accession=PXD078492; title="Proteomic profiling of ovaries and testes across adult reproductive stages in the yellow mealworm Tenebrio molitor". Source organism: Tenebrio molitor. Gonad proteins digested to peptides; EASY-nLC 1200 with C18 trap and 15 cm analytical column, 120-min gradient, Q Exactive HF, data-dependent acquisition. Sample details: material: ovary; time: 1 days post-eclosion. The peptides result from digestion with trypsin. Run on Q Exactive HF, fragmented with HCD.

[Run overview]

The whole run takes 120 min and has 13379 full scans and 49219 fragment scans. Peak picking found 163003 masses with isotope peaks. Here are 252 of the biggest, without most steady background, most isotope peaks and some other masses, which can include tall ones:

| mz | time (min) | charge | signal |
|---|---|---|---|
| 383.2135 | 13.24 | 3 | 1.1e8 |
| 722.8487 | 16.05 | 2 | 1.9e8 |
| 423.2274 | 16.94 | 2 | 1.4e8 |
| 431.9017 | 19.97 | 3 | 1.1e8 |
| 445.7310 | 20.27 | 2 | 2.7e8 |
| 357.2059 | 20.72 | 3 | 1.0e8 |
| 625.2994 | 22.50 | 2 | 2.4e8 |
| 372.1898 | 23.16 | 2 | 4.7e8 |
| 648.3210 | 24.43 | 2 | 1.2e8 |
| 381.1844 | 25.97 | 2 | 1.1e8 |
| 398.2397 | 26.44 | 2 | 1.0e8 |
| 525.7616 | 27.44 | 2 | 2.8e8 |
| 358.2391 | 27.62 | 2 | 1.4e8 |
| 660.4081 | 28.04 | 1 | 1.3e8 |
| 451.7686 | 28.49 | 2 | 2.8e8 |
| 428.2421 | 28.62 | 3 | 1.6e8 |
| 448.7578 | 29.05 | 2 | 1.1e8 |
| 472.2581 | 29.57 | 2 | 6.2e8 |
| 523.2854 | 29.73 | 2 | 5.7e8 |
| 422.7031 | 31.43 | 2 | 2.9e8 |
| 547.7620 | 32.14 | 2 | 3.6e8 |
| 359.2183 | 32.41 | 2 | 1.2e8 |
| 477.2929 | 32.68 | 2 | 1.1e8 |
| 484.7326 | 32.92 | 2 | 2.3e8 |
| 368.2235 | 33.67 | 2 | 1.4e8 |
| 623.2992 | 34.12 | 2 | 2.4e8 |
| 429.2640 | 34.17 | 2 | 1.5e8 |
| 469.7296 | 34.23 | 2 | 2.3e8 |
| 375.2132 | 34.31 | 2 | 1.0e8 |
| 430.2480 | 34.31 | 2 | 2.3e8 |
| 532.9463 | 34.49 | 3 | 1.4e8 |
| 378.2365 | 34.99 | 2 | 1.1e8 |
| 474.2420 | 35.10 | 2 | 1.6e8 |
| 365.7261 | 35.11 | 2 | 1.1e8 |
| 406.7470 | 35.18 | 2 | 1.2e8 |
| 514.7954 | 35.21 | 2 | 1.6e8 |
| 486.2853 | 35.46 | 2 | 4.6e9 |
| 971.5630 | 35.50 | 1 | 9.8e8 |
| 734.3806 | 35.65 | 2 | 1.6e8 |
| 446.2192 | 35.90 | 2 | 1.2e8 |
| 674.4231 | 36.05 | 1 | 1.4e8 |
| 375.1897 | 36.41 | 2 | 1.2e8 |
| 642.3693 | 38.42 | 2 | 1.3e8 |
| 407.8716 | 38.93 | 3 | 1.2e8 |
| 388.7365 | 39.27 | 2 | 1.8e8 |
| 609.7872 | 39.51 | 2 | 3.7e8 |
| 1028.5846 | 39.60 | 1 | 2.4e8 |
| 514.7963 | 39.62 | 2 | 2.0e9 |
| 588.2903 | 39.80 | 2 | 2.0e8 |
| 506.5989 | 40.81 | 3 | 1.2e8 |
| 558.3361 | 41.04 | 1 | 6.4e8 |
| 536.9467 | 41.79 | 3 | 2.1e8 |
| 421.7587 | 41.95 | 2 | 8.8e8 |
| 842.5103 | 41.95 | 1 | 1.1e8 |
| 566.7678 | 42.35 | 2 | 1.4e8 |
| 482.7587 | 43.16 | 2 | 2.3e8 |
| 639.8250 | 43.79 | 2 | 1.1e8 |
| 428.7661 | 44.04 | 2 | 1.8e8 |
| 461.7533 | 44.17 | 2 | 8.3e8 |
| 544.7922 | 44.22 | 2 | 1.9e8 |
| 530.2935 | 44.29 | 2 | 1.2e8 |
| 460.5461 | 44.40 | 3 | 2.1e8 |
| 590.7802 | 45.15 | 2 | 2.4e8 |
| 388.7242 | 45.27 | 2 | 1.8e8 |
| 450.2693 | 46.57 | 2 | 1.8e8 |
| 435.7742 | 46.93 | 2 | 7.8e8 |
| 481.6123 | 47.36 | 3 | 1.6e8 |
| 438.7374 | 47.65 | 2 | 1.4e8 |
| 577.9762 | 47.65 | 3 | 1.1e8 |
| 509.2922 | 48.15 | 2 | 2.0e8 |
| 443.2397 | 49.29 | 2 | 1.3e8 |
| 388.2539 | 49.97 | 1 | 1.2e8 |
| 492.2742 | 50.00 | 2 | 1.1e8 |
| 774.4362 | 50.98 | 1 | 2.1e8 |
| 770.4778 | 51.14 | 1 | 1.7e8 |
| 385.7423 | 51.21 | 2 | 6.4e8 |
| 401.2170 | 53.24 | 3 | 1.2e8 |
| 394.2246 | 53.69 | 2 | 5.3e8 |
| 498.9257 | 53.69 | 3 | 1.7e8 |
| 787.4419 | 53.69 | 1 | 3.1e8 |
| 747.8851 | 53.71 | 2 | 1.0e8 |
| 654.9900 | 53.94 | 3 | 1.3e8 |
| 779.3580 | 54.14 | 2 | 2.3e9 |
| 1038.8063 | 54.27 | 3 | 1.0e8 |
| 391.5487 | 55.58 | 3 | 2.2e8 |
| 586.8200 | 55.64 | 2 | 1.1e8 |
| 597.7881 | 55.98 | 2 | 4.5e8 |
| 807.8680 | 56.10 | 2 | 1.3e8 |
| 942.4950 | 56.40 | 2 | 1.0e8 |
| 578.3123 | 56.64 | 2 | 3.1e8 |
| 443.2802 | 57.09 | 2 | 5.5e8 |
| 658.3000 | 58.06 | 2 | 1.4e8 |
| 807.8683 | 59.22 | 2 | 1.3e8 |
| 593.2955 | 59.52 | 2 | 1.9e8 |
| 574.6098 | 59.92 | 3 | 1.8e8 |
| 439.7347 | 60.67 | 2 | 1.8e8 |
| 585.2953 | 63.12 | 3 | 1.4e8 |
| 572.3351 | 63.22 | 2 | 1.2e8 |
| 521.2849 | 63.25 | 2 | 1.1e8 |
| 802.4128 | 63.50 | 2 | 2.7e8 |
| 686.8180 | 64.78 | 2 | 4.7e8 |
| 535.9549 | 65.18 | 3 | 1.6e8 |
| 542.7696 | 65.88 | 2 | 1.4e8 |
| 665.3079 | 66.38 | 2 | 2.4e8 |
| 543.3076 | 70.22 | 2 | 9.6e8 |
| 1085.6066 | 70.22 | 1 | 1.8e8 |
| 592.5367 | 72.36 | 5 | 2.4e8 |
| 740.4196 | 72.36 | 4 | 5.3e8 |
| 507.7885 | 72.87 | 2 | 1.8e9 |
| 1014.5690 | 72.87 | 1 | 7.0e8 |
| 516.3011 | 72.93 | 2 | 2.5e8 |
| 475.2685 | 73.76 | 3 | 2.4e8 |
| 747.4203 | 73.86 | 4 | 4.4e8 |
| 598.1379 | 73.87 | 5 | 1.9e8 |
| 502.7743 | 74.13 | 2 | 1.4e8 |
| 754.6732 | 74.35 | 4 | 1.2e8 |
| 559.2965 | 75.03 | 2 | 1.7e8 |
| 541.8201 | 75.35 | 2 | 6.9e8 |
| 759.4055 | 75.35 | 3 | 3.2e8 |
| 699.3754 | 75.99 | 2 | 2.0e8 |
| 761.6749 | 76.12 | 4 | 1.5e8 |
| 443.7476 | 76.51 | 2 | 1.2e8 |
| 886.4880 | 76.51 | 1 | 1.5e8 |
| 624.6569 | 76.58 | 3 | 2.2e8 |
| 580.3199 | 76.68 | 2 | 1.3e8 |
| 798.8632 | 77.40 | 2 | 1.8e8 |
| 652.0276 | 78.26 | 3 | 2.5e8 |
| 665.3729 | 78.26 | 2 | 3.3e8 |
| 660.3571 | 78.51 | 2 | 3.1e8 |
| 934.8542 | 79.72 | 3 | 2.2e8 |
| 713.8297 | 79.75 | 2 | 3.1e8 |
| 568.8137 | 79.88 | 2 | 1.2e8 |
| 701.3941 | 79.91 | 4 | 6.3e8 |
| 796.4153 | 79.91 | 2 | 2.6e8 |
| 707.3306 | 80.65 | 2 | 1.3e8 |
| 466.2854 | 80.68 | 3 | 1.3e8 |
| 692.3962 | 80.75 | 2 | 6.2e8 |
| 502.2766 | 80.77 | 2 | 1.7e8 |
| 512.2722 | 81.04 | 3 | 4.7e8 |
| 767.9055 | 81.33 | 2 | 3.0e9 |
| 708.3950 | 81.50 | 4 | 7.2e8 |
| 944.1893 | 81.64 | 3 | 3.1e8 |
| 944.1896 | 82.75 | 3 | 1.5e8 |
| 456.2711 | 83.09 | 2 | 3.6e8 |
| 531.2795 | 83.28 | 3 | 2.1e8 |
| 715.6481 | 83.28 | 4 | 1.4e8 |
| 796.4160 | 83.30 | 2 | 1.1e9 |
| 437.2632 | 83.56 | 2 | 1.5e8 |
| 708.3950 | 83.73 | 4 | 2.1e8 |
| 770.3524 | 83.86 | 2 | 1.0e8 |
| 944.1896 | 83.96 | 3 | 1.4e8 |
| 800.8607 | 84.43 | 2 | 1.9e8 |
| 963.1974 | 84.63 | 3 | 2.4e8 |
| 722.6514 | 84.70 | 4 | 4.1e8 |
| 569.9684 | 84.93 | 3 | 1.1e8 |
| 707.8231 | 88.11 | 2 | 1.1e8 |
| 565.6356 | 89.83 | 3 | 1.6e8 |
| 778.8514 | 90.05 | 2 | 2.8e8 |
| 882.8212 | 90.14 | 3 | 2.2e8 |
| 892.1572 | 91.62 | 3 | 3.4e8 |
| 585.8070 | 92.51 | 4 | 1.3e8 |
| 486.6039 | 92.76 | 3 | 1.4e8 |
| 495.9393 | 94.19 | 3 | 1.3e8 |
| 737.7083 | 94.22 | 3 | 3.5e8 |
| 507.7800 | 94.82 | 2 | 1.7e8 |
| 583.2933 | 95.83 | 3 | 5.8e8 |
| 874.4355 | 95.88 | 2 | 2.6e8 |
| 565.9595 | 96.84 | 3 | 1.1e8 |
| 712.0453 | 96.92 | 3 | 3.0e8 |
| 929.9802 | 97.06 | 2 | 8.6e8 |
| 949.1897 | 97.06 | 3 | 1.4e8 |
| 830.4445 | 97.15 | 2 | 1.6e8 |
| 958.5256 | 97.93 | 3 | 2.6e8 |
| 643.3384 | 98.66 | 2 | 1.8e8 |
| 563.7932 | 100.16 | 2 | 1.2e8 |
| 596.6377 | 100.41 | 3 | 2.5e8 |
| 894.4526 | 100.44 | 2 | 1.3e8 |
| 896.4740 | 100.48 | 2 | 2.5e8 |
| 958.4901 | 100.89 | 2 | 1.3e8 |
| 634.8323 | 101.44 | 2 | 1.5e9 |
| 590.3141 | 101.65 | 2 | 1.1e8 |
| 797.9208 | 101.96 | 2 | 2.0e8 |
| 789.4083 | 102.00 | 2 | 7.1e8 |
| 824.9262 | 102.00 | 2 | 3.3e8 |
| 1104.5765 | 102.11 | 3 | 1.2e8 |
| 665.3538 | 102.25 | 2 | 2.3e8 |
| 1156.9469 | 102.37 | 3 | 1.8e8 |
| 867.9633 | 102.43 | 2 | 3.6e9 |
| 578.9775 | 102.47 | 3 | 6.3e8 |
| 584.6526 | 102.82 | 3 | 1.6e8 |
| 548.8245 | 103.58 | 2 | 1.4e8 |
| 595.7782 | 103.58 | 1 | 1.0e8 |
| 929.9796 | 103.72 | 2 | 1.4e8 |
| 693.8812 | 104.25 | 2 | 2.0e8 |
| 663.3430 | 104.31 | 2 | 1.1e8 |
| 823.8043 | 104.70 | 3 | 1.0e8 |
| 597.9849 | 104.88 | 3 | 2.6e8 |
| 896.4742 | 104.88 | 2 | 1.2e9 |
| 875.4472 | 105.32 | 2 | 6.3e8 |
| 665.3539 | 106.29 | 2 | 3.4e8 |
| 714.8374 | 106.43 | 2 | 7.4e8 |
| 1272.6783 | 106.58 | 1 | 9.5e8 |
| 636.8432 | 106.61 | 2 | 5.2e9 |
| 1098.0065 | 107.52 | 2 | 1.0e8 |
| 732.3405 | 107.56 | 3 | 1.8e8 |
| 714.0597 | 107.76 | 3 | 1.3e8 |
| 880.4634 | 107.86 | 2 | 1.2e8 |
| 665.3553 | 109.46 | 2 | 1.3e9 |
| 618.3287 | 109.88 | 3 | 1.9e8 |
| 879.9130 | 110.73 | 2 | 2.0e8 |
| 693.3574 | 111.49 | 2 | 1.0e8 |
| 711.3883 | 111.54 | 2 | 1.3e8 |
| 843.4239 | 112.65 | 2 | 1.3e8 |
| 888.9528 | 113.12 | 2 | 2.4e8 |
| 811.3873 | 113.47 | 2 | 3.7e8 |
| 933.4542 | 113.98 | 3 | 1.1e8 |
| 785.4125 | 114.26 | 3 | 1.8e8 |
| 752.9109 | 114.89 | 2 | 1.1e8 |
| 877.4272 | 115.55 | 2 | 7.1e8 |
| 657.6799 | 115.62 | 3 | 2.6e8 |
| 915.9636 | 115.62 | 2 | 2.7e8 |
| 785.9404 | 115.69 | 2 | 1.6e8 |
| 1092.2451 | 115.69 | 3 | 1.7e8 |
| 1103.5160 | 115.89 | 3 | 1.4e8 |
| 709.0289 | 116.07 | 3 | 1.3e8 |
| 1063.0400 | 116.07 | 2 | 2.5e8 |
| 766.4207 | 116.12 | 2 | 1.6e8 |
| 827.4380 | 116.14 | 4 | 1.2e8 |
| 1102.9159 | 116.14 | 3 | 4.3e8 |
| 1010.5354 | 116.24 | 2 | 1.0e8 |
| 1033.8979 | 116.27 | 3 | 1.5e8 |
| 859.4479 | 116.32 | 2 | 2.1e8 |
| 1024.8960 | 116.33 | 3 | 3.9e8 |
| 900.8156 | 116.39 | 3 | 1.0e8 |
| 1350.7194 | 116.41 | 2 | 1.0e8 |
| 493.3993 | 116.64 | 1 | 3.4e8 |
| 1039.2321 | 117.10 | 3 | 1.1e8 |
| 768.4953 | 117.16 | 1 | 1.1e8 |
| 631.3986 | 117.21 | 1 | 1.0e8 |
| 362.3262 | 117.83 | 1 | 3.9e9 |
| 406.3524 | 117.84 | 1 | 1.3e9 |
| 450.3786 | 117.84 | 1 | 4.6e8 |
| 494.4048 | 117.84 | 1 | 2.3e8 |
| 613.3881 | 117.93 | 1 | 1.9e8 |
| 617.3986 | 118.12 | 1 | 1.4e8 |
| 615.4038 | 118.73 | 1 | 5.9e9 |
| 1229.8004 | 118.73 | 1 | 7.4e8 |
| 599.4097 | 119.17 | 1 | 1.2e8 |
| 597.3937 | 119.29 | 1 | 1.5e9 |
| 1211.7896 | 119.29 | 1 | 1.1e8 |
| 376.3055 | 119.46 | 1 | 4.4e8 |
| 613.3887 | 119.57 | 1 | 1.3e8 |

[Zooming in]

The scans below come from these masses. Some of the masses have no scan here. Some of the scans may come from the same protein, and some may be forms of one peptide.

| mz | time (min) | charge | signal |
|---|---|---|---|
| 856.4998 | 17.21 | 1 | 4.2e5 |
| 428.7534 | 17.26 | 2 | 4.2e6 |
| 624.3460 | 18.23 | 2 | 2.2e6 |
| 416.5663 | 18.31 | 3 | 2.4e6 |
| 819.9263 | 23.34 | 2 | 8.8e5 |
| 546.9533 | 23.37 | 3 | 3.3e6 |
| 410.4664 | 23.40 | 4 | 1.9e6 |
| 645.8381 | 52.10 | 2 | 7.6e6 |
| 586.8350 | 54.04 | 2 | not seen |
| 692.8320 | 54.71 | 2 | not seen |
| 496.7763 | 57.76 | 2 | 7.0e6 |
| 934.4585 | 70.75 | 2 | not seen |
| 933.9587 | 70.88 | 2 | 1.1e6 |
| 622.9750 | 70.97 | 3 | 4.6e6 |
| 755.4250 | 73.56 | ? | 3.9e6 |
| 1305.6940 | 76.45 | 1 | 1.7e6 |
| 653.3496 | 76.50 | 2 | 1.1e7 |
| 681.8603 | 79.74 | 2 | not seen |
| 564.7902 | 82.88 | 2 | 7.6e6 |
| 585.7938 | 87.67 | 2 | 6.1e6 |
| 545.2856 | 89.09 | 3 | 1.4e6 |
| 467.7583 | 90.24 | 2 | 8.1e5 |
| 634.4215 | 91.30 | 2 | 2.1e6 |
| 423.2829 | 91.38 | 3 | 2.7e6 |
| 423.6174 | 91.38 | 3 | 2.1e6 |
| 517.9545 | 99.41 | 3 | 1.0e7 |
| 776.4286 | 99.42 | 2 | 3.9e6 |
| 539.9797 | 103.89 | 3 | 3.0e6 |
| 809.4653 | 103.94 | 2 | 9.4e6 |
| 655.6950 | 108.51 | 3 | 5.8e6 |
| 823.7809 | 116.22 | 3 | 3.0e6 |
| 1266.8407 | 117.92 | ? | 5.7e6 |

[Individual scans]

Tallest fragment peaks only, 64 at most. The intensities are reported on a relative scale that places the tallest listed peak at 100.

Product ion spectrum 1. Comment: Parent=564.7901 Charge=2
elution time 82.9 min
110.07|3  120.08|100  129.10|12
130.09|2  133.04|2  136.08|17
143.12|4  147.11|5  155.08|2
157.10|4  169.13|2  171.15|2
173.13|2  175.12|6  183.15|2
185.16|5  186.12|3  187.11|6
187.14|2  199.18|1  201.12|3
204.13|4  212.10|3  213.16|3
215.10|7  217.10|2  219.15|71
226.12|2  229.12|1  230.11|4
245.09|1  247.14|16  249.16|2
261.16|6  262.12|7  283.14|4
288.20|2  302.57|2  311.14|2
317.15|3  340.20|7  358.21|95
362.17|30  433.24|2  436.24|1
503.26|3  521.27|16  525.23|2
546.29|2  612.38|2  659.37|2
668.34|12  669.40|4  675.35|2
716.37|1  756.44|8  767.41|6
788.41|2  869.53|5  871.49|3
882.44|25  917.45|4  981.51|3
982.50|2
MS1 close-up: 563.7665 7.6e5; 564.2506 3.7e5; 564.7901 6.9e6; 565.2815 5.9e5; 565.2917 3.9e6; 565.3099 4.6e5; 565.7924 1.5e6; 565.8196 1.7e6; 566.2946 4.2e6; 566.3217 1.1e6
Matched peaks: 147.11 is y1 +K, 204.13 is y2 +G, 261.16 is y3 +G, 358.21 is y4 +P, 521.27 is y5 +Y, 668.34 is y6 +F, 767.41 is y7 +V, 882.44 is y8 +D, 981.51 is y9 +V, 247.14 is b2 +FV, 362.17 is b3 +D, 129.10 is y1-H2O, 130.09 is y1-NH3, 186.12 is y2-H2O, 187.11 is y2-NH3, 340.20 is y4-H2O, 219.15 is a2, 155.08 is int. PG, 212.10 is int. PGG, 215.10 is int. VD, 283.14 is int. FY-CO, 311.14 is int. FY, 525.23 is int. DVFY, 120.08 is F immonium, 136.08 is Y immonium
Best match: FVDVFYPGGK (very high)
From: Glycerol-3-phosphate dehydrogenase [NAD(+)] (GEV33_012823, A0A8J6H8F0)

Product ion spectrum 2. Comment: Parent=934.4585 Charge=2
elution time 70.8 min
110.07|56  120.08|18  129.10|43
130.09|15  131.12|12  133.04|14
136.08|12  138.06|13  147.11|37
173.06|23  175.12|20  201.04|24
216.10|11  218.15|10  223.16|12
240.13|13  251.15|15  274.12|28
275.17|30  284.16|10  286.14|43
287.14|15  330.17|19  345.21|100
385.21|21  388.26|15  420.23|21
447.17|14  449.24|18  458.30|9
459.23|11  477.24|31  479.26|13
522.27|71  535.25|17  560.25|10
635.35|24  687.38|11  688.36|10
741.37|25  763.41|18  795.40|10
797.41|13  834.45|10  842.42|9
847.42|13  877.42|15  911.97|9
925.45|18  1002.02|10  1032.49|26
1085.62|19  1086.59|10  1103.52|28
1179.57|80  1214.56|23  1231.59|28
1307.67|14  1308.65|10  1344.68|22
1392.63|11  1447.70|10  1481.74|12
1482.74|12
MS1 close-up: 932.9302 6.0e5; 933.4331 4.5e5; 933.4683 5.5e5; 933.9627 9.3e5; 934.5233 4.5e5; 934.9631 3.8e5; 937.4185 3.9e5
Matched peaks: 147.11 is y1 +K, 420.23 is y3 +C[Carbamidomethyl]I, 535.25 is y4 +D, 795.40 is y6 +FI, 1179.57 is y10, 1307.67 is y11 +K, 797.41 is y14++ +TGQ, 877.42 is y15++ +C[Carbamidomethyl], 274.12 is b2 +IC[Carbamidomethyl], 560.25 is b5 +TGQ, 1447.70 is b13, 129.10 is y1-H2O, 130.09 is y1-NH3, 925.45 is p-NH3++, 287.14 is int. TGQ, 447.17 is int. C[Carbamidomethyl]TGQ, 477.24 is int. SEFI, 120.08 is F immonium, 133.04 is C(cam) immonium
Best match: IC[Carbamidomethyl]TGQKPASEFIDC[Carbamidomethyl]IK via the M+1 peak (very high)
From: Glycerol-3-phosphate dehydrogenase [NAD(+)] (GEV33_012823, A0A8J6H8F0)

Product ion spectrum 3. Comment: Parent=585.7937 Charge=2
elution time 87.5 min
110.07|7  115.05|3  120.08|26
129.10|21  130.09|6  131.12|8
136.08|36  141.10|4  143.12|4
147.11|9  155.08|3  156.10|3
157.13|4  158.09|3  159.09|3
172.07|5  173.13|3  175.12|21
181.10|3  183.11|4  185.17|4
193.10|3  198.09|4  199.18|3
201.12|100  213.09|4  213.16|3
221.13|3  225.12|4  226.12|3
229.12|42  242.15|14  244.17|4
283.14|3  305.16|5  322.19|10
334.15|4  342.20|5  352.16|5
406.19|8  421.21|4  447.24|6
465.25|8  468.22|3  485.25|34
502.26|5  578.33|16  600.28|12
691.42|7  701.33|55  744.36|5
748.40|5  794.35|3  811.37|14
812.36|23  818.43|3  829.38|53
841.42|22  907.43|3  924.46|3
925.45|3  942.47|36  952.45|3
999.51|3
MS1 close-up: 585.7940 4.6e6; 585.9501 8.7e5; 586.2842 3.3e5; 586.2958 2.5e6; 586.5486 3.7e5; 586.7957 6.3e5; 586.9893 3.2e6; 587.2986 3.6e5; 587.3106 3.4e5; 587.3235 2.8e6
Matched peaks: 175.12 is y1 +R, 322.19 is y2 +F, 485.25 is y3 +Y, 600.28 is y4 +D, 701.33 is y5 +T, 829.38 is y6 +Q, 942.47 is y7 +I, 229.12 is b2 +DI, 342.20 is b3 +I, 158.09 is y1-NH3, 305.16 is y2-NH3, 468.22 is y3-NH3, 811.37 is y6-H2O, 812.36 is y6-NH3, 406.19 is y6-H2O++, 924.46 is y7-H2O, 925.45 is y7-NH3, 201.12 is a2, 242.15 is int. IQ, 120.08 is F immonium, 136.08 is Y immonium
Best match: DIIQTDYFR (very high)
From: Glycerol-3-phosphate dehydrogenase [NAD(+)] (GEV33_012823, A0A8J6H8F0)

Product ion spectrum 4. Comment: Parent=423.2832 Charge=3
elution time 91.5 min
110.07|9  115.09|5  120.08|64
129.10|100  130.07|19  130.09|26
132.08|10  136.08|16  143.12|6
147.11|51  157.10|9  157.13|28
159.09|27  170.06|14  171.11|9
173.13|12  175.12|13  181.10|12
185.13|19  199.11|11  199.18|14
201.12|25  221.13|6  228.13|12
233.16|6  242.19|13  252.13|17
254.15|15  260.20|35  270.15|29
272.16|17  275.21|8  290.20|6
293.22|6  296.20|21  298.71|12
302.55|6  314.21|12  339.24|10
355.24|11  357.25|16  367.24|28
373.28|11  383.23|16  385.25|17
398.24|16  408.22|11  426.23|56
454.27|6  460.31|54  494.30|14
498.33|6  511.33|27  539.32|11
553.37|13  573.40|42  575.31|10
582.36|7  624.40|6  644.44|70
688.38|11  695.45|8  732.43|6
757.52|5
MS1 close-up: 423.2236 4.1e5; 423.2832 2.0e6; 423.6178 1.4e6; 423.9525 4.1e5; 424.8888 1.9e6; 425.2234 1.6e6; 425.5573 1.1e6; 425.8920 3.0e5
Matched peaks: 147.11 is y1 +K, 260.20 is y2 +I, 373.28 is y3 +L, 460.31 is y4 +S, 573.40 is y5 +L, 644.44 is y6 +A, 757.52 is y7 +I, 242.19 is b2 +IK, 339.24 is b3 +P, 511.33 is b5 +TA, 624.40 is b6 +I, 695.45 is b7 +A, 129.10 is y1-H2O, 130.09 is y1-NH3, 314.21 is y6-NH3++, 494.30 is b5-NH3, 252.13 is int. PTA-H2O, 254.15 is int. ALS-H2O, 270.15 is int. PTA, 272.16 is int. ALS, 383.23 is int. PTAI, 385.25 is int. IALS, 398.24 is int. KPTA, 454.27 is int. PTAIA
Best match: IKPTAIALSLIK (very high)
From: Glycerol-3-phosphate dehydrogenase [NAD(+)] (GEV33_012823, A0A8J6H8F0)

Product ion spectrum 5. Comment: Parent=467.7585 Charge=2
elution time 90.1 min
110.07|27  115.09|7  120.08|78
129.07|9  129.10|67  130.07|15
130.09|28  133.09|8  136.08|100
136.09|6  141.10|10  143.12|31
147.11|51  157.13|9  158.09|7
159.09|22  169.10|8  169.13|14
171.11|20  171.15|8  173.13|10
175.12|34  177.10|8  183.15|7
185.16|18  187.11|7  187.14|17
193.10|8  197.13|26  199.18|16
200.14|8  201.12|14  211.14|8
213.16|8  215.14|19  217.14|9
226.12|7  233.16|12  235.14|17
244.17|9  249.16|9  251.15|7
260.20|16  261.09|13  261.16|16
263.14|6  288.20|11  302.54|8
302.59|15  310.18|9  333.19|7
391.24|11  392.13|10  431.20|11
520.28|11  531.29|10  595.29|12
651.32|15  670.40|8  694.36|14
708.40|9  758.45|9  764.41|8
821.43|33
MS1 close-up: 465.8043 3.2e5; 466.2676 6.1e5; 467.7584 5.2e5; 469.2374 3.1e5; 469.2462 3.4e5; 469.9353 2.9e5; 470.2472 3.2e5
Matched peaks: 147.11 is y1 +K, 260.20 is y2 +I, 391.24 is y3 +M, 520.28 is y4 +E, 651.32 is y5 +M, 764.41 is y6 +L, 821.43 is y7 +G, 171.11 is b2 +LG, 129.10 is y1-H2O, 130.09 is y1-NH3, 143.12 is a2, 392.13 is int. MEM, 431.20 is int. GLME
Best match: LGLMEMIK (very high)
From: Glycerol-3-phosphate dehydrogenase [NAD(+)] (GEV33_012823, A0A8J6H8F0)

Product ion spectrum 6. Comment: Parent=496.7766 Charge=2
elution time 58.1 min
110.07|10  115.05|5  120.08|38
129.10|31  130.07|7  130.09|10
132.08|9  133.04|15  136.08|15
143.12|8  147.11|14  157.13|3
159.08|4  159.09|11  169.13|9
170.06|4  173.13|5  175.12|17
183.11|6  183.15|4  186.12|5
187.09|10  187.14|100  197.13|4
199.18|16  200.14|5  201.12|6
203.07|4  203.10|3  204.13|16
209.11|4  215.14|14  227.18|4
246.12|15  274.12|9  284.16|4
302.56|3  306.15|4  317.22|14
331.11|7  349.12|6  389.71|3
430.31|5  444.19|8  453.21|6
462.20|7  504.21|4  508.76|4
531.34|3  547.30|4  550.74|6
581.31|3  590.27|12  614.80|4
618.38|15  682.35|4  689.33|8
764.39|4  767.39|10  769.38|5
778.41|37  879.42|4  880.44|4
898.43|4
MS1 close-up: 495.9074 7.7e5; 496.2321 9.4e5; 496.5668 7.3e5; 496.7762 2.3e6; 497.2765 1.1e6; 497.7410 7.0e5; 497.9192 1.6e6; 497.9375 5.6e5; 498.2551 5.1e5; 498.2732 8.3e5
Matched peaks: 147.11 is y1 +K, 204.13 is y2 +G, 317.22 is y3 +L, 430.31 is y4 +L, 531.34 is y5 +T, 618.38 is y6 +S, 778.41 is y7 +C[Carbamidomethyl], 389.71 is y7++, 215.14 is b2 +TL, 462.20 is b4 +C[Carbamidomethyl]S, 129.10 is y1-H2O, 130.09 is y1-NH3, 186.12 is y2-H2O, 197.13 is b2-H2O, 444.19 is b4-H2O, 187.14 is a2, 331.11 is int. C[Carbamidomethyl]ST-H2O, 349.12 is int. C[Carbamidomethyl]ST, 133.04 is C(cam) immonium
Best match: TLC[Carbamidomethyl]STLLGK (very high)
From: Glycerol-3-phosphate dehydrogenase [NAD(+)] (GEV33_012823, A0A8J6H8F0)

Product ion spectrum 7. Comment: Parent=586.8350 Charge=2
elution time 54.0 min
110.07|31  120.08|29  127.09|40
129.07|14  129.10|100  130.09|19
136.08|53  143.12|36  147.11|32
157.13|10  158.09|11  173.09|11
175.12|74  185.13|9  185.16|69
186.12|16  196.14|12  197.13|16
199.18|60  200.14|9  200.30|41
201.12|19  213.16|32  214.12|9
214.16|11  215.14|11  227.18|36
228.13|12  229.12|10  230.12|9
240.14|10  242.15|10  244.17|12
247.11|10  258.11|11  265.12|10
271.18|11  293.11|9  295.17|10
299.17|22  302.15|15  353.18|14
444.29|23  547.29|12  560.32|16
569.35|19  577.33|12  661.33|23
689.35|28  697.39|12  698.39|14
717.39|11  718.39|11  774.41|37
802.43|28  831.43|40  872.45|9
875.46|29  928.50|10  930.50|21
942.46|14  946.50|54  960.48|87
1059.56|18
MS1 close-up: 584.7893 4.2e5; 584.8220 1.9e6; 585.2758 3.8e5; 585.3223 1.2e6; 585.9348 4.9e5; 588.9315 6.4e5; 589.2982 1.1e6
Matched peaks: 175.12 is y1 +R, 444.29 is y4 +GIV, 717.39 is y7 +GTD, 774.41 is y8 +G, 875.46 is y9 +T, 946.50 is y10 +A, 227.18 is b2 +IL, 158.09 is y1-NH3, 928.50 is y10-H2O, 199.18 is a2, 230.12 is int. ATG
Best match: ILATGGTDGIVR (very high)
From: G-protein coupled receptors family 2 profile 2 domain-containing protein (GEV33_013686, A0A8J6L6B9)

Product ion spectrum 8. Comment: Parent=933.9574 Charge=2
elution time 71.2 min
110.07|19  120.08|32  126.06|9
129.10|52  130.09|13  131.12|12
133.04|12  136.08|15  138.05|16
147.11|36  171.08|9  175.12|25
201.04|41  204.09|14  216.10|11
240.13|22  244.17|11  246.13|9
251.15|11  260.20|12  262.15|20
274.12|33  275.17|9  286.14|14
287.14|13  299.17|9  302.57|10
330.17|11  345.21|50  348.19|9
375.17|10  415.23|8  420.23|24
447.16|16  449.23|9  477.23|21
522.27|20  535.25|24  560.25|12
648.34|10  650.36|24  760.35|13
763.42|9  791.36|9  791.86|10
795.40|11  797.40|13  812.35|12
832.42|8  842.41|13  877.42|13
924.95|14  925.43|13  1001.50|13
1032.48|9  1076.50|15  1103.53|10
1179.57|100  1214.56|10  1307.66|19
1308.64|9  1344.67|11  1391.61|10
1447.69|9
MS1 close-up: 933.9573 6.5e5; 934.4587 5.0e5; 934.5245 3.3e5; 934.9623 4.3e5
Matched peaks: 147.11 is y1 +K, 260.20 is y2 +I, 420.23 is y3 +C[Carbamidomethyl], 535.25 is y4 +D, 648.34 is y5 +I, 795.40 is y6 +F, 1179.57 is y10, 1307.66 is y11 +K, 797.40 is y14++ +TGQ, 877.42 is y15++ +C[Carbamidomethyl], 274.12 is b2 +IC[Carbamidomethyl], 375.17 is b3 +T, 560.25 is b5 +GQ, 1447.69 is b13, 129.10 is y1-H2O, 130.09 is y1-NH3, 246.13 is a2, 924.95 is p-H2O++, 287.14 is int. TGQ, 415.23 is int. TGQK, 447.16 is int. C[Carbamidomethyl]TGQ, 477.23 is int. SEFI, 120.08 is F immonium, 133.04 is C(cam) immonium
Best match: IC[Carbamidomethyl]TGQKPASEFIDC[Carbamidomethyl]IK (very high)
From: Glycerol-3-phosphate dehydrogenase [NAD(+)] (GEV33_012823, A0A8J6H8F0)

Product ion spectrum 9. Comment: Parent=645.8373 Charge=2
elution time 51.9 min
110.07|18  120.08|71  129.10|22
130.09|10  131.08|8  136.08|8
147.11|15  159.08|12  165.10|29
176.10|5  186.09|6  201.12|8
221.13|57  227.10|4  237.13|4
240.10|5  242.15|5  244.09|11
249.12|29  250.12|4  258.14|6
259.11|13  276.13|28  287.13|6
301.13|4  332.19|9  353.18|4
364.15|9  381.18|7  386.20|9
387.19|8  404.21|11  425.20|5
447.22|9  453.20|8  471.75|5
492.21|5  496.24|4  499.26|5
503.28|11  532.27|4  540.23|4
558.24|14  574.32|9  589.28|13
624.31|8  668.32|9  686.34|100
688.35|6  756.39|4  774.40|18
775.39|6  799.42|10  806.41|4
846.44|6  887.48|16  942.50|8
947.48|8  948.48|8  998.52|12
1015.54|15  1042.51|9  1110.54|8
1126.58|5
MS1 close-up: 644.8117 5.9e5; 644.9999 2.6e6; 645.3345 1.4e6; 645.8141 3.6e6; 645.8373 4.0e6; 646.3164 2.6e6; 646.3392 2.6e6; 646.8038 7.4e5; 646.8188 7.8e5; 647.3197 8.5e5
Matched peaks: 147.11 is y1 +K, 503.28 is y4 +VQE, 574.32 is y5 +A, 774.40 is y7 +EA, 887.48 is y8 +L, 1015.54 is y9 +Q, 276.13 is b2 +FQ, 129.10 is y1-H2O, 130.09 is y1-NH3, 258.14 is y2-H2O, 386.20 is y3-H2O, 387.19 is y3-NH3, 756.39 is y7-H2O, 998.52 is y9-NH3, 1126.58 is y10-NH3, 259.11 is b2-NH3, 499.26 is b4-H2O, 242.15 is int. AAV, 120.08 is F immonium
Best match: FQQLEAAVQEK (very high)
From: G-protein coupled receptors family 2 profile 2 domain-containing protein (GEV33_013686, A0A8J6L6B9)
Probable second peptide in the scan: TFDQLPPEESK, charge 2, m/z 645.81; its peaks: 249.12 is b2, 364.15 is b3, 589.28 is y5, 686.34 is y6, 799.42 is y7, 1042.51 is y9

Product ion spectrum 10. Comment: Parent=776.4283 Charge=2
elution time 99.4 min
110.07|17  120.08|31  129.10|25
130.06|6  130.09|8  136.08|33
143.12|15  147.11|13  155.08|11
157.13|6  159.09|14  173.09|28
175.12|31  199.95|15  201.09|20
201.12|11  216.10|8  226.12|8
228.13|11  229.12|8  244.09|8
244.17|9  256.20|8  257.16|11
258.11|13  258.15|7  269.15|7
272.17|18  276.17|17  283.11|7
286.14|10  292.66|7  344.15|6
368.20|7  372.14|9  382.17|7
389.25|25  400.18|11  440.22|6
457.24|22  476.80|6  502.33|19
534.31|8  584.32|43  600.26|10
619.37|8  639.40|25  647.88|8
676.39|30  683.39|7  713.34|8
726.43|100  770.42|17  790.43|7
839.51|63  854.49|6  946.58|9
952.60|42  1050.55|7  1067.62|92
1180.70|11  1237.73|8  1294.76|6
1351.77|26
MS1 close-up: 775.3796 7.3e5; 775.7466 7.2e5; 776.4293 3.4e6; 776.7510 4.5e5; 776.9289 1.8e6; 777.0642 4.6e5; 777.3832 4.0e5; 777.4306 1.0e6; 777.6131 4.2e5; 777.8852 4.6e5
Matched peaks: 175.12 is y1 +R, 276.17 is y2 +T, 389.25 is y3 +I, 502.33 is y4 +I, 639.40 is y5 +H, 726.43 is y6 +S, 839.51 is y7 +I, 952.60 is y8 +L, 476.80 is y8++, 1067.62 is y9 +D, 534.31 is y9++, 1180.70 is y10 +I, 1237.73 is y11 +G, 619.37 is y11++, 1294.76 is y12 +G, 647.88 is y12++, 1351.77 is y13 +G, 676.39 is y13++, 201.09 is b2 +AE, 258.11 is b3 +G, 600.26 is b7, 713.34 is b8 +L, 173.09 is a2, 201.12 is int. IS, 228.13 is int. GGI, 229.12 is int. ID, 244.09 is int. EGG, 286.14 is int. GID, 110.07 is H immonium
Best match: AEGGGIDLISHIITR (very high)
From: Glycerol-3-phosphate dehydrogenase [NAD(+)] (GEV33_012823, A0A8J6H8F0)

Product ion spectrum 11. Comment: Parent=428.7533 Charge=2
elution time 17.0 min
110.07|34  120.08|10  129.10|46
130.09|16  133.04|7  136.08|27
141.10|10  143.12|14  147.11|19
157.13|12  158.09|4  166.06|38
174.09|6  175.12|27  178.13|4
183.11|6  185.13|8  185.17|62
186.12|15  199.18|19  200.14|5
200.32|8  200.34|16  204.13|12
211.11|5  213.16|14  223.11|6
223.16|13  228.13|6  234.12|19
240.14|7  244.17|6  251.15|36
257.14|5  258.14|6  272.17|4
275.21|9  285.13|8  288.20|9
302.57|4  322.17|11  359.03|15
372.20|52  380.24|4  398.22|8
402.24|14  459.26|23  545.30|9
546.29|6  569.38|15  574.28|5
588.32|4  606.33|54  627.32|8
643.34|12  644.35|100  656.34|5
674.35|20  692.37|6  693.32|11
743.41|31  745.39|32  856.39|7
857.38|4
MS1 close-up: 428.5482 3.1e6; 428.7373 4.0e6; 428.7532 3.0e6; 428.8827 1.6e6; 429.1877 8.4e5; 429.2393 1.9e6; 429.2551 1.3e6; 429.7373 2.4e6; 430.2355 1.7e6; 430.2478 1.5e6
Matched peaks: 175.12 is y1 +R, 288.20 is y2 +L, 644.35 is y6, 743.41 is y7 +V, 213.16 is b2 +IV, 158.09 is y1-NH3, 627.32 is y6-NH3, 185.17 is a2
Best match: IVGNNALR (very high)
From: Glycerol-3-phosphate dehydrogenase [NAD(+)] (GEV33_012823, A0A8J6H8F0)
Probable second peptide in the scan: IHFGPTGK, charge 2, m/z 428.74; its peaks: 147.11 is y1, 204.13 is y2, 251.15 is b2, 398.22 is b3, 402.24 is y4, 459.26 is y5, 606.33 is y6

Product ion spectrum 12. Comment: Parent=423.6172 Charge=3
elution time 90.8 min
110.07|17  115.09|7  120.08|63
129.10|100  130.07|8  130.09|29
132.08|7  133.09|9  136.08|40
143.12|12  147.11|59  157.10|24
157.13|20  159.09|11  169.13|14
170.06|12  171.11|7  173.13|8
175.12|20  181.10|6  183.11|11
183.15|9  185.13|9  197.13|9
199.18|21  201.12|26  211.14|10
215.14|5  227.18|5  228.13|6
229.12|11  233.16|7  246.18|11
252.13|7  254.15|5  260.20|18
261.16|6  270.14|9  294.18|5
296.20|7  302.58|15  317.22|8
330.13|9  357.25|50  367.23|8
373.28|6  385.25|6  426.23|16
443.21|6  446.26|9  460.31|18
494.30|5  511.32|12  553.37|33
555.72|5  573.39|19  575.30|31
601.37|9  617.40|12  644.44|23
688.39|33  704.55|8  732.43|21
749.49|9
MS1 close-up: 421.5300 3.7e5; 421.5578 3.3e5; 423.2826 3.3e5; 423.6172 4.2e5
Matched peaks: 147.11 is y1 +K, 260.20 is y2 +I, 373.28 is y3 +L, 460.31 is y4 +S, 573.39 is y5 +L, 644.44 is y6 +A, 511.32 is b5, 129.10 is y1-H2O, 130.09 is y1-NH3, 494.30 is b5-NH3
Best match: IKPTAIALSLIK via the M+1 peak (very high)
From: Glycerol-3-phosphate dehydrogenase [NAD(+)] (GEV33_012823, A0A8J6H8F0)

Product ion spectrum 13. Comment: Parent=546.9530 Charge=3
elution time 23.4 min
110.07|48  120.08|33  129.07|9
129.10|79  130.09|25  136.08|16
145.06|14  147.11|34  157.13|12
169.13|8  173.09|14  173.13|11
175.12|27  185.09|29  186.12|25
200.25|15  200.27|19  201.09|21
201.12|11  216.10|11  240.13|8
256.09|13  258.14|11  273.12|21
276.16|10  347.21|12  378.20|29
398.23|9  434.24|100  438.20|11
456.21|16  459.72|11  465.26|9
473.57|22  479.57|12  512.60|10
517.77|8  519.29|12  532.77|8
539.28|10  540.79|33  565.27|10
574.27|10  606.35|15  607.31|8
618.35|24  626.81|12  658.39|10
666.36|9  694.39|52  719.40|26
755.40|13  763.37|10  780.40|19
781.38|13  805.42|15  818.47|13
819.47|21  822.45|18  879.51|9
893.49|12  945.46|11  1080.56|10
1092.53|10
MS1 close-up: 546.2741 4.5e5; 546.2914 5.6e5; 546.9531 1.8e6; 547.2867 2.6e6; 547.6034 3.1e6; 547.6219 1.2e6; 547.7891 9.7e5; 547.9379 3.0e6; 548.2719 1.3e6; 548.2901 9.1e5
Matched peaks: 175.12 is y1 +R, 347.21 is y3 +AT, 434.24 is y4 +S, 694.39 is y6 +FI, 822.45 is y7 +Q, 129.10 is b2++ +KK, 945.46 is b8, 1092.53 is b9 +F, 805.42 is y7-NH3, 120.08 is F immonium
Best match: KKDEQTSQFISATR (very high)
From: G-protein coupled receptors family 2 profile 2 domain-containing protein (GEV33_013686, A0A8J6L6B9)

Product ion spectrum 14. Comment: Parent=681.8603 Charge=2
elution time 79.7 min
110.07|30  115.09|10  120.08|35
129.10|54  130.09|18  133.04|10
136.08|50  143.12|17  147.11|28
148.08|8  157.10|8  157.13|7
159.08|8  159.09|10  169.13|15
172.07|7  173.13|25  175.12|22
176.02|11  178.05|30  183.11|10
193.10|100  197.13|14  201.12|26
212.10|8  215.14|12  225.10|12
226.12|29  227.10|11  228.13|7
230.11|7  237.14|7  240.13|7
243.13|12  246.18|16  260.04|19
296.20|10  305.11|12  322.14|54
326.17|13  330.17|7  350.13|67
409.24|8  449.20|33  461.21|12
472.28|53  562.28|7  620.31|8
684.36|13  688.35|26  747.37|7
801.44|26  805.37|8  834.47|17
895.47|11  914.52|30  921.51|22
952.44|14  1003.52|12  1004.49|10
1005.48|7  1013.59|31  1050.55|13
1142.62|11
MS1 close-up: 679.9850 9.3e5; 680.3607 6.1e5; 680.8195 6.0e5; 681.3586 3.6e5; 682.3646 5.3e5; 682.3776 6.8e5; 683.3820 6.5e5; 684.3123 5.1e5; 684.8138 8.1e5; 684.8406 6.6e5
Matched peaks: 147.11 is y1 +K, 246.18 is y2 +V, 472.28 is y4 +PE, 688.35 is y6 +SE, 801.44 is y7 +L, 914.52 is y8 +I, 1013.59 is y9 +V, 1142.62 is y10 +E, 350.13 is b2 +[Carbamidomethyl]-YE, 449.20 is b3 +V, 562.28 is b4 +I, 129.10 is y1-H2O, 130.09 is y1-NH3, 193.10 is a1, 322.14 is a2, 173.13 is int. LS-CO, 183.11 is int. LS-H2O, 201.12 is int. LS, 227.10 is int. EP, 326.17 is int. PEV, 330.17 is int. LSE, 136.08 is Y immonium
Best match: [Carbamidomethyl]-YEVILSEPEVK (moderate)
From: G-protein coupled receptors family 2 profile 2 domain-containing protein (GEV33_013686, A0A8J6L6B9), if the peptide is right

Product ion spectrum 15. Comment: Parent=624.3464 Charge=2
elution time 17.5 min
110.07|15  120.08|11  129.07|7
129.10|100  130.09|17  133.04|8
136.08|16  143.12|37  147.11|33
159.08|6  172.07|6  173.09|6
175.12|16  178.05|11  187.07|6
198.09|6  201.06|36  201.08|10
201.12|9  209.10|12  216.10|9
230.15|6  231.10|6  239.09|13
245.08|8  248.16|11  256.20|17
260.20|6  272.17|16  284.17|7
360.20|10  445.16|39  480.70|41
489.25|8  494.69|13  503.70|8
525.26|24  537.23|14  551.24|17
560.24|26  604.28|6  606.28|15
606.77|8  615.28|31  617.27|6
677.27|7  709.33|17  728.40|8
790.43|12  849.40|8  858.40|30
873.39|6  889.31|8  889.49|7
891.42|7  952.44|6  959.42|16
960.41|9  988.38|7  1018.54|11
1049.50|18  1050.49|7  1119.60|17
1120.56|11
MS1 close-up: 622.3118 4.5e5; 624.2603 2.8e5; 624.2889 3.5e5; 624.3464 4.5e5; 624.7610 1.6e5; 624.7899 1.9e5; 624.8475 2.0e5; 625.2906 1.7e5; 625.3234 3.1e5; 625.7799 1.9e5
Matched peaks: 147.11 is y1 +K, 248.16 is y2 +T, 790.43 is y7, 889.49 is y8 +V, 1018.54 is y9 +E, 1119.60 is y10 +T, 230.15 is b2 +KT, 129.10 is y1-H2O, 130.09 is y1-NH3
Best match: KTEVTAQLETK (high)
From: G-protein coupled receptors family 2 profile 2 domain-containing protein (GEV33_013686, A0A8J6L6B9)

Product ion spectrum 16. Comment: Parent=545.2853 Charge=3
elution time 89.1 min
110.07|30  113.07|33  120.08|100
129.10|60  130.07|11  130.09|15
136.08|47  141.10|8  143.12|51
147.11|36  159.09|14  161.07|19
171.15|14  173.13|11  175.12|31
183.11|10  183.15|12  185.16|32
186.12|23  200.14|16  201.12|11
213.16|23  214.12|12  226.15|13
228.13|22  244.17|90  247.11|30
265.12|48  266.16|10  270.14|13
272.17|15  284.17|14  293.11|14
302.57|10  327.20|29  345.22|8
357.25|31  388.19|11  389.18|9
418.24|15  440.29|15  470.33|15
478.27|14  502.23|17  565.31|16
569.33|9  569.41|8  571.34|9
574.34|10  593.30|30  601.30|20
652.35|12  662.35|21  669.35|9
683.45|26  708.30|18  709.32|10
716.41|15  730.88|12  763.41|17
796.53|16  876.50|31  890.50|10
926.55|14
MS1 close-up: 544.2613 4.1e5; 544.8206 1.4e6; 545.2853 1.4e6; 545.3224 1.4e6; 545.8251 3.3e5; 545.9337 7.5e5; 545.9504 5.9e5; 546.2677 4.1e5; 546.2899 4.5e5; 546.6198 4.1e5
Matched peaks: 147.11 is y1 +K, 284.17 is y2 +H, 569.33 is y5 +TAI, 716.41 is y6 +F, 926.55 is y8 +PL, 708.30 is b6, 129.10 is y1-H2O, 130.09 is y1-NH3, 266.16 is y2-H2O, 161.07 is a2, 110.07 is H immonium, 120.08 is F immonium
Best match: GMEDKFPLFTAIHK (high)
From: Glycerol-3-phosphate dehydrogenase [NAD(+)] (GEV33_012823, A0A8J6H8F0)

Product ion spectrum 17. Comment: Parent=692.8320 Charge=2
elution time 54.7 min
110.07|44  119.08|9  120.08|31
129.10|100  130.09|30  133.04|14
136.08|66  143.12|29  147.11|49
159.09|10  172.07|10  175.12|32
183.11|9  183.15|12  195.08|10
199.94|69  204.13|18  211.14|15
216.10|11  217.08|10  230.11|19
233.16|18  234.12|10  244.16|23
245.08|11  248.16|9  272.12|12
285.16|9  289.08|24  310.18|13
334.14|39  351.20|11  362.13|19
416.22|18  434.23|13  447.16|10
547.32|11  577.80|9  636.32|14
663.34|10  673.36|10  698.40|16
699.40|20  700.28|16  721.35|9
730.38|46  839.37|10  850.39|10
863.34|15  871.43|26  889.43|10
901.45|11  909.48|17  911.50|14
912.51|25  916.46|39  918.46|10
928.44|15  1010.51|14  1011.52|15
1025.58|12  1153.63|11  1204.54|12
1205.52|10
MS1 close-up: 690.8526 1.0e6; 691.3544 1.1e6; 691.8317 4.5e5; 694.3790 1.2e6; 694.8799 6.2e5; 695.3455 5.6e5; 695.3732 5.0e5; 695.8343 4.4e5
Matched peaks: 175.12 is y1 +R, 434.23 is y4 +SAT, 547.32 is y5 +I, 909.48 is y8 +SQF, 1010.51 is y9 +T, 245.08 is b2 +DE, 416.22 is y4-H2O, 217.08 is a2, 120.08 is F immonium, 1011.52 is y9 13C
Best match: DEQTSQFISATR via the M+2 peak (moderate)
From: G-protein coupled receptors family 2 profile 2 domain-containing protein (GEV33_013686, A0A8J6L6B9), if the peptide is right

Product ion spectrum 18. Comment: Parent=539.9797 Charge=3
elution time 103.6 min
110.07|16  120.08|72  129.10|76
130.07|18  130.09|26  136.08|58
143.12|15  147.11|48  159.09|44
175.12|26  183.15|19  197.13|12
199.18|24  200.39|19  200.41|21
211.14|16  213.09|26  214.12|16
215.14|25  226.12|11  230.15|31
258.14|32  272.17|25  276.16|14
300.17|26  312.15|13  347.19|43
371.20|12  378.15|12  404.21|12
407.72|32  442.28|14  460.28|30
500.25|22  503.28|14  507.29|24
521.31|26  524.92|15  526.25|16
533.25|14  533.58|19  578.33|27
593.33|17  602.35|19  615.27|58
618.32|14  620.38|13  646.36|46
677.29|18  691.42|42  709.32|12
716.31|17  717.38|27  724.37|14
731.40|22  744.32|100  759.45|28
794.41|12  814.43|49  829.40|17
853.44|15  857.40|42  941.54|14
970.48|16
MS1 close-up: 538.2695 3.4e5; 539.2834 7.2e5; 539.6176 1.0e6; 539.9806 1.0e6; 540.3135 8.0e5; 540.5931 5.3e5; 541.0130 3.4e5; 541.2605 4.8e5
Matched peaks: 147.11 is y1 +K, 404.21 is y4 +DAA, 503.28 is y5 +V, 602.35 is y6 +V, 717.38 is y7 +D, 814.43 is y8 +P, 407.72 is y8++, 211.14 is b2 +LP, 521.31 is b5 +PNV, 620.38 is b6 +V, 691.42 is b7 +A, 129.10 is y1-H2O, 130.09 is y1-NH3, 183.15 is a2, 312.15 is int. PDV, 507.29 is int. PPNVV, 526.25 is int. PDVVD, 578.33 is int. PPNVVA
Best match: LPPNVVAIPDVVDAAK (very high)
From: Glycerol-3-phosphate dehydrogenase [NAD(+)] (GEV33_012823, A0A8J6H8F0)

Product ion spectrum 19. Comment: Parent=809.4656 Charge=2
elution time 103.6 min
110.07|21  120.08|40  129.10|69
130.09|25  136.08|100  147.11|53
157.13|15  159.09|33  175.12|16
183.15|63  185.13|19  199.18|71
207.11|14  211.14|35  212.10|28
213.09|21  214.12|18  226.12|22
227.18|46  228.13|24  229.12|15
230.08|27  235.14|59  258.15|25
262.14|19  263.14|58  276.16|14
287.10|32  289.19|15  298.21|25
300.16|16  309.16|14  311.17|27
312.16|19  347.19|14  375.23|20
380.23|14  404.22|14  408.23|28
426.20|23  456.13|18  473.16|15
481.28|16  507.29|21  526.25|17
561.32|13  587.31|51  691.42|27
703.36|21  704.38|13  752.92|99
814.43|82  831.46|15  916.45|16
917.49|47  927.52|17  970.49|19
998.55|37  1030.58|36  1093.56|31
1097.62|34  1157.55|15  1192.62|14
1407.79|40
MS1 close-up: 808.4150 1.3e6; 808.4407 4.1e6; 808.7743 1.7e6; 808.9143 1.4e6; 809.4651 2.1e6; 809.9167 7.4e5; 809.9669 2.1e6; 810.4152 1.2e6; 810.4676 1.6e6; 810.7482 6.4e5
Same neutral mass as scan 18, in a different charge state and at about the same time. Recurring here: scan 18's b2, b7, y1, y4 and y8.
Matched peaks: 147.11 is y1 +K, 289.19 is y3 +AA, 404.22 is y4 +D, 814.43 is y8, 927.52 is y9 +I, 998.55 is y10 +A, 1097.62 is y11 +V, 1407.79 is y14 +PNV, 752.92 is y15++ +P, 211.14 is b2 +LP, 691.42 is b7, 129.10 is y1-H2O, 130.09 is y1-NH3, 183.15 is a2, 309.16 is int. PPN, 311.17 is int. PNV, 312.16 is int. PDV, 408.23 is int. PPNV, 481.28 is int. PNVVA, 507.29 is int. PPNVV
Best match: LPPNVVAIPDVVDAAK (very high)
From: Glycerol-3-phosphate dehydrogenase [NAD(+)] (GEV33_012823, A0A8J6H8F0)

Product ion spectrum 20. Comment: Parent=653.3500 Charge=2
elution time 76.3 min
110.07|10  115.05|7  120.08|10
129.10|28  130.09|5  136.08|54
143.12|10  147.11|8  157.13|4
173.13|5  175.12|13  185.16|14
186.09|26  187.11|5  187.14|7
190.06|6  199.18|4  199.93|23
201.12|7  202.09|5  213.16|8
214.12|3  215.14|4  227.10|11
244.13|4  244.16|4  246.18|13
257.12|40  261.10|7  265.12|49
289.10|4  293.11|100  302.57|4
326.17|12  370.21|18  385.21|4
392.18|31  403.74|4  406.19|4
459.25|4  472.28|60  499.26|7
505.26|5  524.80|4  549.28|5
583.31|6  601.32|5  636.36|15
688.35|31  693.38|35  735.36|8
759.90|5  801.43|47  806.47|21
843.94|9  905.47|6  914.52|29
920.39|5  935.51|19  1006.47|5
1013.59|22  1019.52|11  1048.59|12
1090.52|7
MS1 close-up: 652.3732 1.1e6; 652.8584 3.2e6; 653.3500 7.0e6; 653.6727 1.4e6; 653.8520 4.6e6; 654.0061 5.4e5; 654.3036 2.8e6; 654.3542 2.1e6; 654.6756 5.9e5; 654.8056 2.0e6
Matched peaks: 147.11 is y1 +K, 246.18 is y2 +V, 472.28 is y4 +PE, 601.32 is y5 +E, 688.35 is y6 +S, 801.43 is y7 +L, 914.52 is y8 +I, 1013.59 is y9 +V, 293.11 is b2 +YE, 392.18 is b3 +V, 505.26 is b4 +I, 129.10 is y1-H2O, 130.09 is y1-NH3, 583.31 is y5-H2O, 265.12 is a2, 173.13 is int. LS-CO, 185.16 is int. VI-CO, 201.12 is int. LS, 213.16 is int. VI, 227.10 is int. EP, 326.17 is int. PEV, 136.08 is Y immonium
Best match: YEVILSEPEVK (very high)
From: G-protein coupled receptors family 2 profile 2 domain-containing protein (GEV33_013686, A0A8J6L6B9)

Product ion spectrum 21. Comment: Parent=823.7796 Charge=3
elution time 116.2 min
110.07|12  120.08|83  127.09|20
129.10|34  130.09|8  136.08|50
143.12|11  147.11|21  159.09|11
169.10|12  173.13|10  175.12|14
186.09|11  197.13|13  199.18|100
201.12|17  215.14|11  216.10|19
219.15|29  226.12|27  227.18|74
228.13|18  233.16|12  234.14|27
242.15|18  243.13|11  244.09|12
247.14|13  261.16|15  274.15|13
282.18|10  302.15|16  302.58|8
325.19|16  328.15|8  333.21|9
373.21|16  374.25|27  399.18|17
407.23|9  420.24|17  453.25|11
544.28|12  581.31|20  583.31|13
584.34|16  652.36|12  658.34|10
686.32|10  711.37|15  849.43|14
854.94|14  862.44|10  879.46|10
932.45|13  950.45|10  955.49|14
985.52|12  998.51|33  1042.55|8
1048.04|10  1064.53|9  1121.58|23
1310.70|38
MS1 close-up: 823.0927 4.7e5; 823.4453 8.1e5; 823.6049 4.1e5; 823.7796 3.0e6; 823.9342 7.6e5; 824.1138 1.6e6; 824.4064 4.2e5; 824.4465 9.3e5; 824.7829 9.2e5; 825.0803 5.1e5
Matched peaks: 147.11 is y1 +K, 234.14 is y2 +S, 333.21 is y3 +V, 420.24 is y4 +S, 583.31 is y5 +Y, 711.37 is y7 +GA, 1310.70 is y12, 854.94 is y16++, 998.51 is y19++ +SSI, 1048.04 is y20++ +V, 1121.58 is y21++ +F, 227.18 is b2 +II, 374.25 is b3 +F, 129.10 is y1-H2O, 130.09 is y1-NH3, 199.18 is a2, 173.13 is int. SI-CO, 201.12 is int. SI, 219.15 is int. FV-CO, 228.13 is int. IGG, 233.16 is int. IF-CO, 242.15 is int. LGA, 247.14 is int. FV, 261.16 is int. IF, 110.07 is H immonium, 120.08 is F immonium, 136.08 is Y immonium
Best match: IIFVSSIGGFHPFELLGAYSVSK via the M+1 peak (very high)
From: 18S rRNA aminocarboxypropyltransferase (GEV33_004749, A0A8J6HMN9)

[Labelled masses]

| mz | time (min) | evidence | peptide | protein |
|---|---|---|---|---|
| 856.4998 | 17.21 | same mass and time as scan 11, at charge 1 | IVGNNALR | Glycerol-3-phosphate dehydrogenase [NAD(+)] (A0A8J6H8F0) |
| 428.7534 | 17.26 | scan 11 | IVGNNALR | Glycerol-3-phosphate dehydrogenase [NAD(+)] (A0A8J6H8F0) |
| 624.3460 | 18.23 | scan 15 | KTEVTAQLETK | G-protein coupled receptors family 2 profile 2 domain-containing protein (A0A8J6L6B9) |
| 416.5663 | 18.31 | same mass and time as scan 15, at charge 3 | KTEVTAQLETK | G-protein coupled receptors family 2 profile 2 domain-containing protein (A0A8J6L6B9) |
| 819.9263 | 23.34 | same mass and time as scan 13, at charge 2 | KKDEQTSQFISATR | G-protein coupled receptors family 2 profile 2 domain-containing protein (A0A8J6L6B9) |
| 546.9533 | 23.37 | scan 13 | KKDEQTSQFISATR | G-protein coupled receptors family 2 profile 2 domain-containing protein (A0A8J6L6B9) |
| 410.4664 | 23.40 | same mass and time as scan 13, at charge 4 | KKDEQTSQFISATR | G-protein coupled receptors family 2 profile 2 domain-containing protein (A0A8J6L6B9) |
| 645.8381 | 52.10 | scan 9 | FQQLEAAVQEK | G-protein coupled receptors family 2 profile 2 domain-containing protein (A0A8J6L6B9) |
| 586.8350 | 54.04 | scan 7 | ILATGGTDGIVR | G-protein coupled receptors family 2 profile 2 domain-containing protein (A0A8J6L6B9) |
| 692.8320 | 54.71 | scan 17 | DEQTSQFISATR via the M+2 peak (uncertain) | G-protein coupled receptors family 2 profile 2 domain-containing protein (A0A8J6L6B9), if the peptide is right |
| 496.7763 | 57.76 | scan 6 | TLC[Carbamidomethyl]STLLGK | Glycerol-3-phosphate dehydrogenase [NAD(+)] (A0A8J6H8F0) |
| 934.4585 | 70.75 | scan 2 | IC[Carbamidomethyl]TGQKPASEFIDC[Carbamidomethyl]IK via the M+1 peak | Glycerol-3-phosphate dehydrogenase [NAD(+)] (A0A8J6H8F0) |
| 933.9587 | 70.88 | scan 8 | IC[Carbamidomethyl]TGQKPASEFIDC[Carbamidomethyl]IK | Glycerol-3-phosphate dehydrogenase [NAD(+)] (A0A8J6H8F0) |
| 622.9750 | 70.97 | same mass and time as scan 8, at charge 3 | IC[Carbamidomethyl]TGQKPASEFIDC[Carbamidomethyl]IK | Glycerol-3-phosphate dehydrogenase [NAD(+)] (A0A8J6H8F0) |
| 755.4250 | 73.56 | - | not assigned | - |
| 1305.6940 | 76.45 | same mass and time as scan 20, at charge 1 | YEVILSEPEVK | G-protein coupled receptors family 2 profile 2 domain-containing protein (A0A8J6L6B9) |
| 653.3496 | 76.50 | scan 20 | YEVILSEPEVK | G-protein coupled receptors family 2 profile 2 domain-containing protein (A0A8J6L6B9) |
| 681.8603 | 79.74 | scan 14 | [Carbamidomethyl]-YEVILSEPEVK (uncertain) | G-protein coupled receptors family 2 profile 2 domain-containing protein (A0A8J6L6B9), if the peptide is right |
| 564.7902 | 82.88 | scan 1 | FVDVFYPGGK | Glycerol-3-phosphate dehydrogenase [NAD(+)] (A0A8J6H8F0) |
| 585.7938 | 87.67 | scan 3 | DIIQTDYFR | Glycerol-3-phosphate dehydrogenase [NAD(+)] (A0A8J6H8F0) |
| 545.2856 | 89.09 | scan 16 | GMEDKFPLFTAIHK | Glycerol-3-phosphate dehydrogenase [NAD(+)] (A0A8J6H8F0) |
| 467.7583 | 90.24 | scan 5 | LGLMEMIK | Glycerol-3-phosphate dehydrogenase [NAD(+)] (A0A8J6H8F0) |
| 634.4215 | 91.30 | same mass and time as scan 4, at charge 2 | IKPTAIALSLIK | Glycerol-3-phosphate dehydrogenase [NAD(+)] (A0A8J6H8F0) |
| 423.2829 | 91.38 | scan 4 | IKPTAIALSLIK | Glycerol-3-phosphate dehydrogenase [NAD(+)] (A0A8J6H8F0) |
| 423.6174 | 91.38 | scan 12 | IKPTAIALSLIK via the M+1 peak | Glycerol-3-phosphate dehydrogenase [NAD(+)] (A0A8J6H8F0) |
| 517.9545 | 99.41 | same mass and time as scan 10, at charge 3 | AEGGGIDLISHIITR | Glycerol-3-phosphate dehydrogenase [NAD(+)] (A0A8J6H8F0) |
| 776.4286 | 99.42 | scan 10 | AEGGGIDLISHIITR | Glycerol-3-phosphate dehydrogenase [NAD(+)] (A0A8J6H8F0) |
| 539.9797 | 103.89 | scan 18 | LPPNVVAIPDVVDAAK | Glycerol-3-phosphate dehydrogenase [NAD(+)] (A0A8J6H8F0) |
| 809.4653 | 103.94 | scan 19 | LPPNVVAIPDVVDAAK | Glycerol-3-phosphate dehydrogenase [NAD(+)] (A0A8J6H8F0) |
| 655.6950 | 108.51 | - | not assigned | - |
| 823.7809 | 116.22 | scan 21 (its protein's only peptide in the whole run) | IIFVSSIGGFHPFELLGAYSVSK via the M+1 peak | 18S rRNA aminocarboxypropyltransferase (A0A8J6HMN9) (rests on one peptide) |
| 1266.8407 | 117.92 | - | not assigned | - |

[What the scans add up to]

- Scans 1, 2, 3, 4, 5, 6, 8, 10, 11, 12, 16, 18 and 19: 10 peptides of Glycerol-3-phosphate dehydrogenase [NAD(+)] (GEV33_012823, A0A8J6H8F0). These scans cover residues 356-363, 404-419, 435-455, 460-474, 515-523, 566-583 and 649-678 of its 684 residues.
- Scans 7, 9, 13, 15 and 20: 5 peptides of G-protein coupled receptors family 2 profile 2 domain-containing protein (GEV33_013686, A0A8J6L6B9). These scans cover residues 127-137, 191-204, 294-304, 345-355 and 630-641 of its 3330 residues. Scans 14 and 17 may belong here too.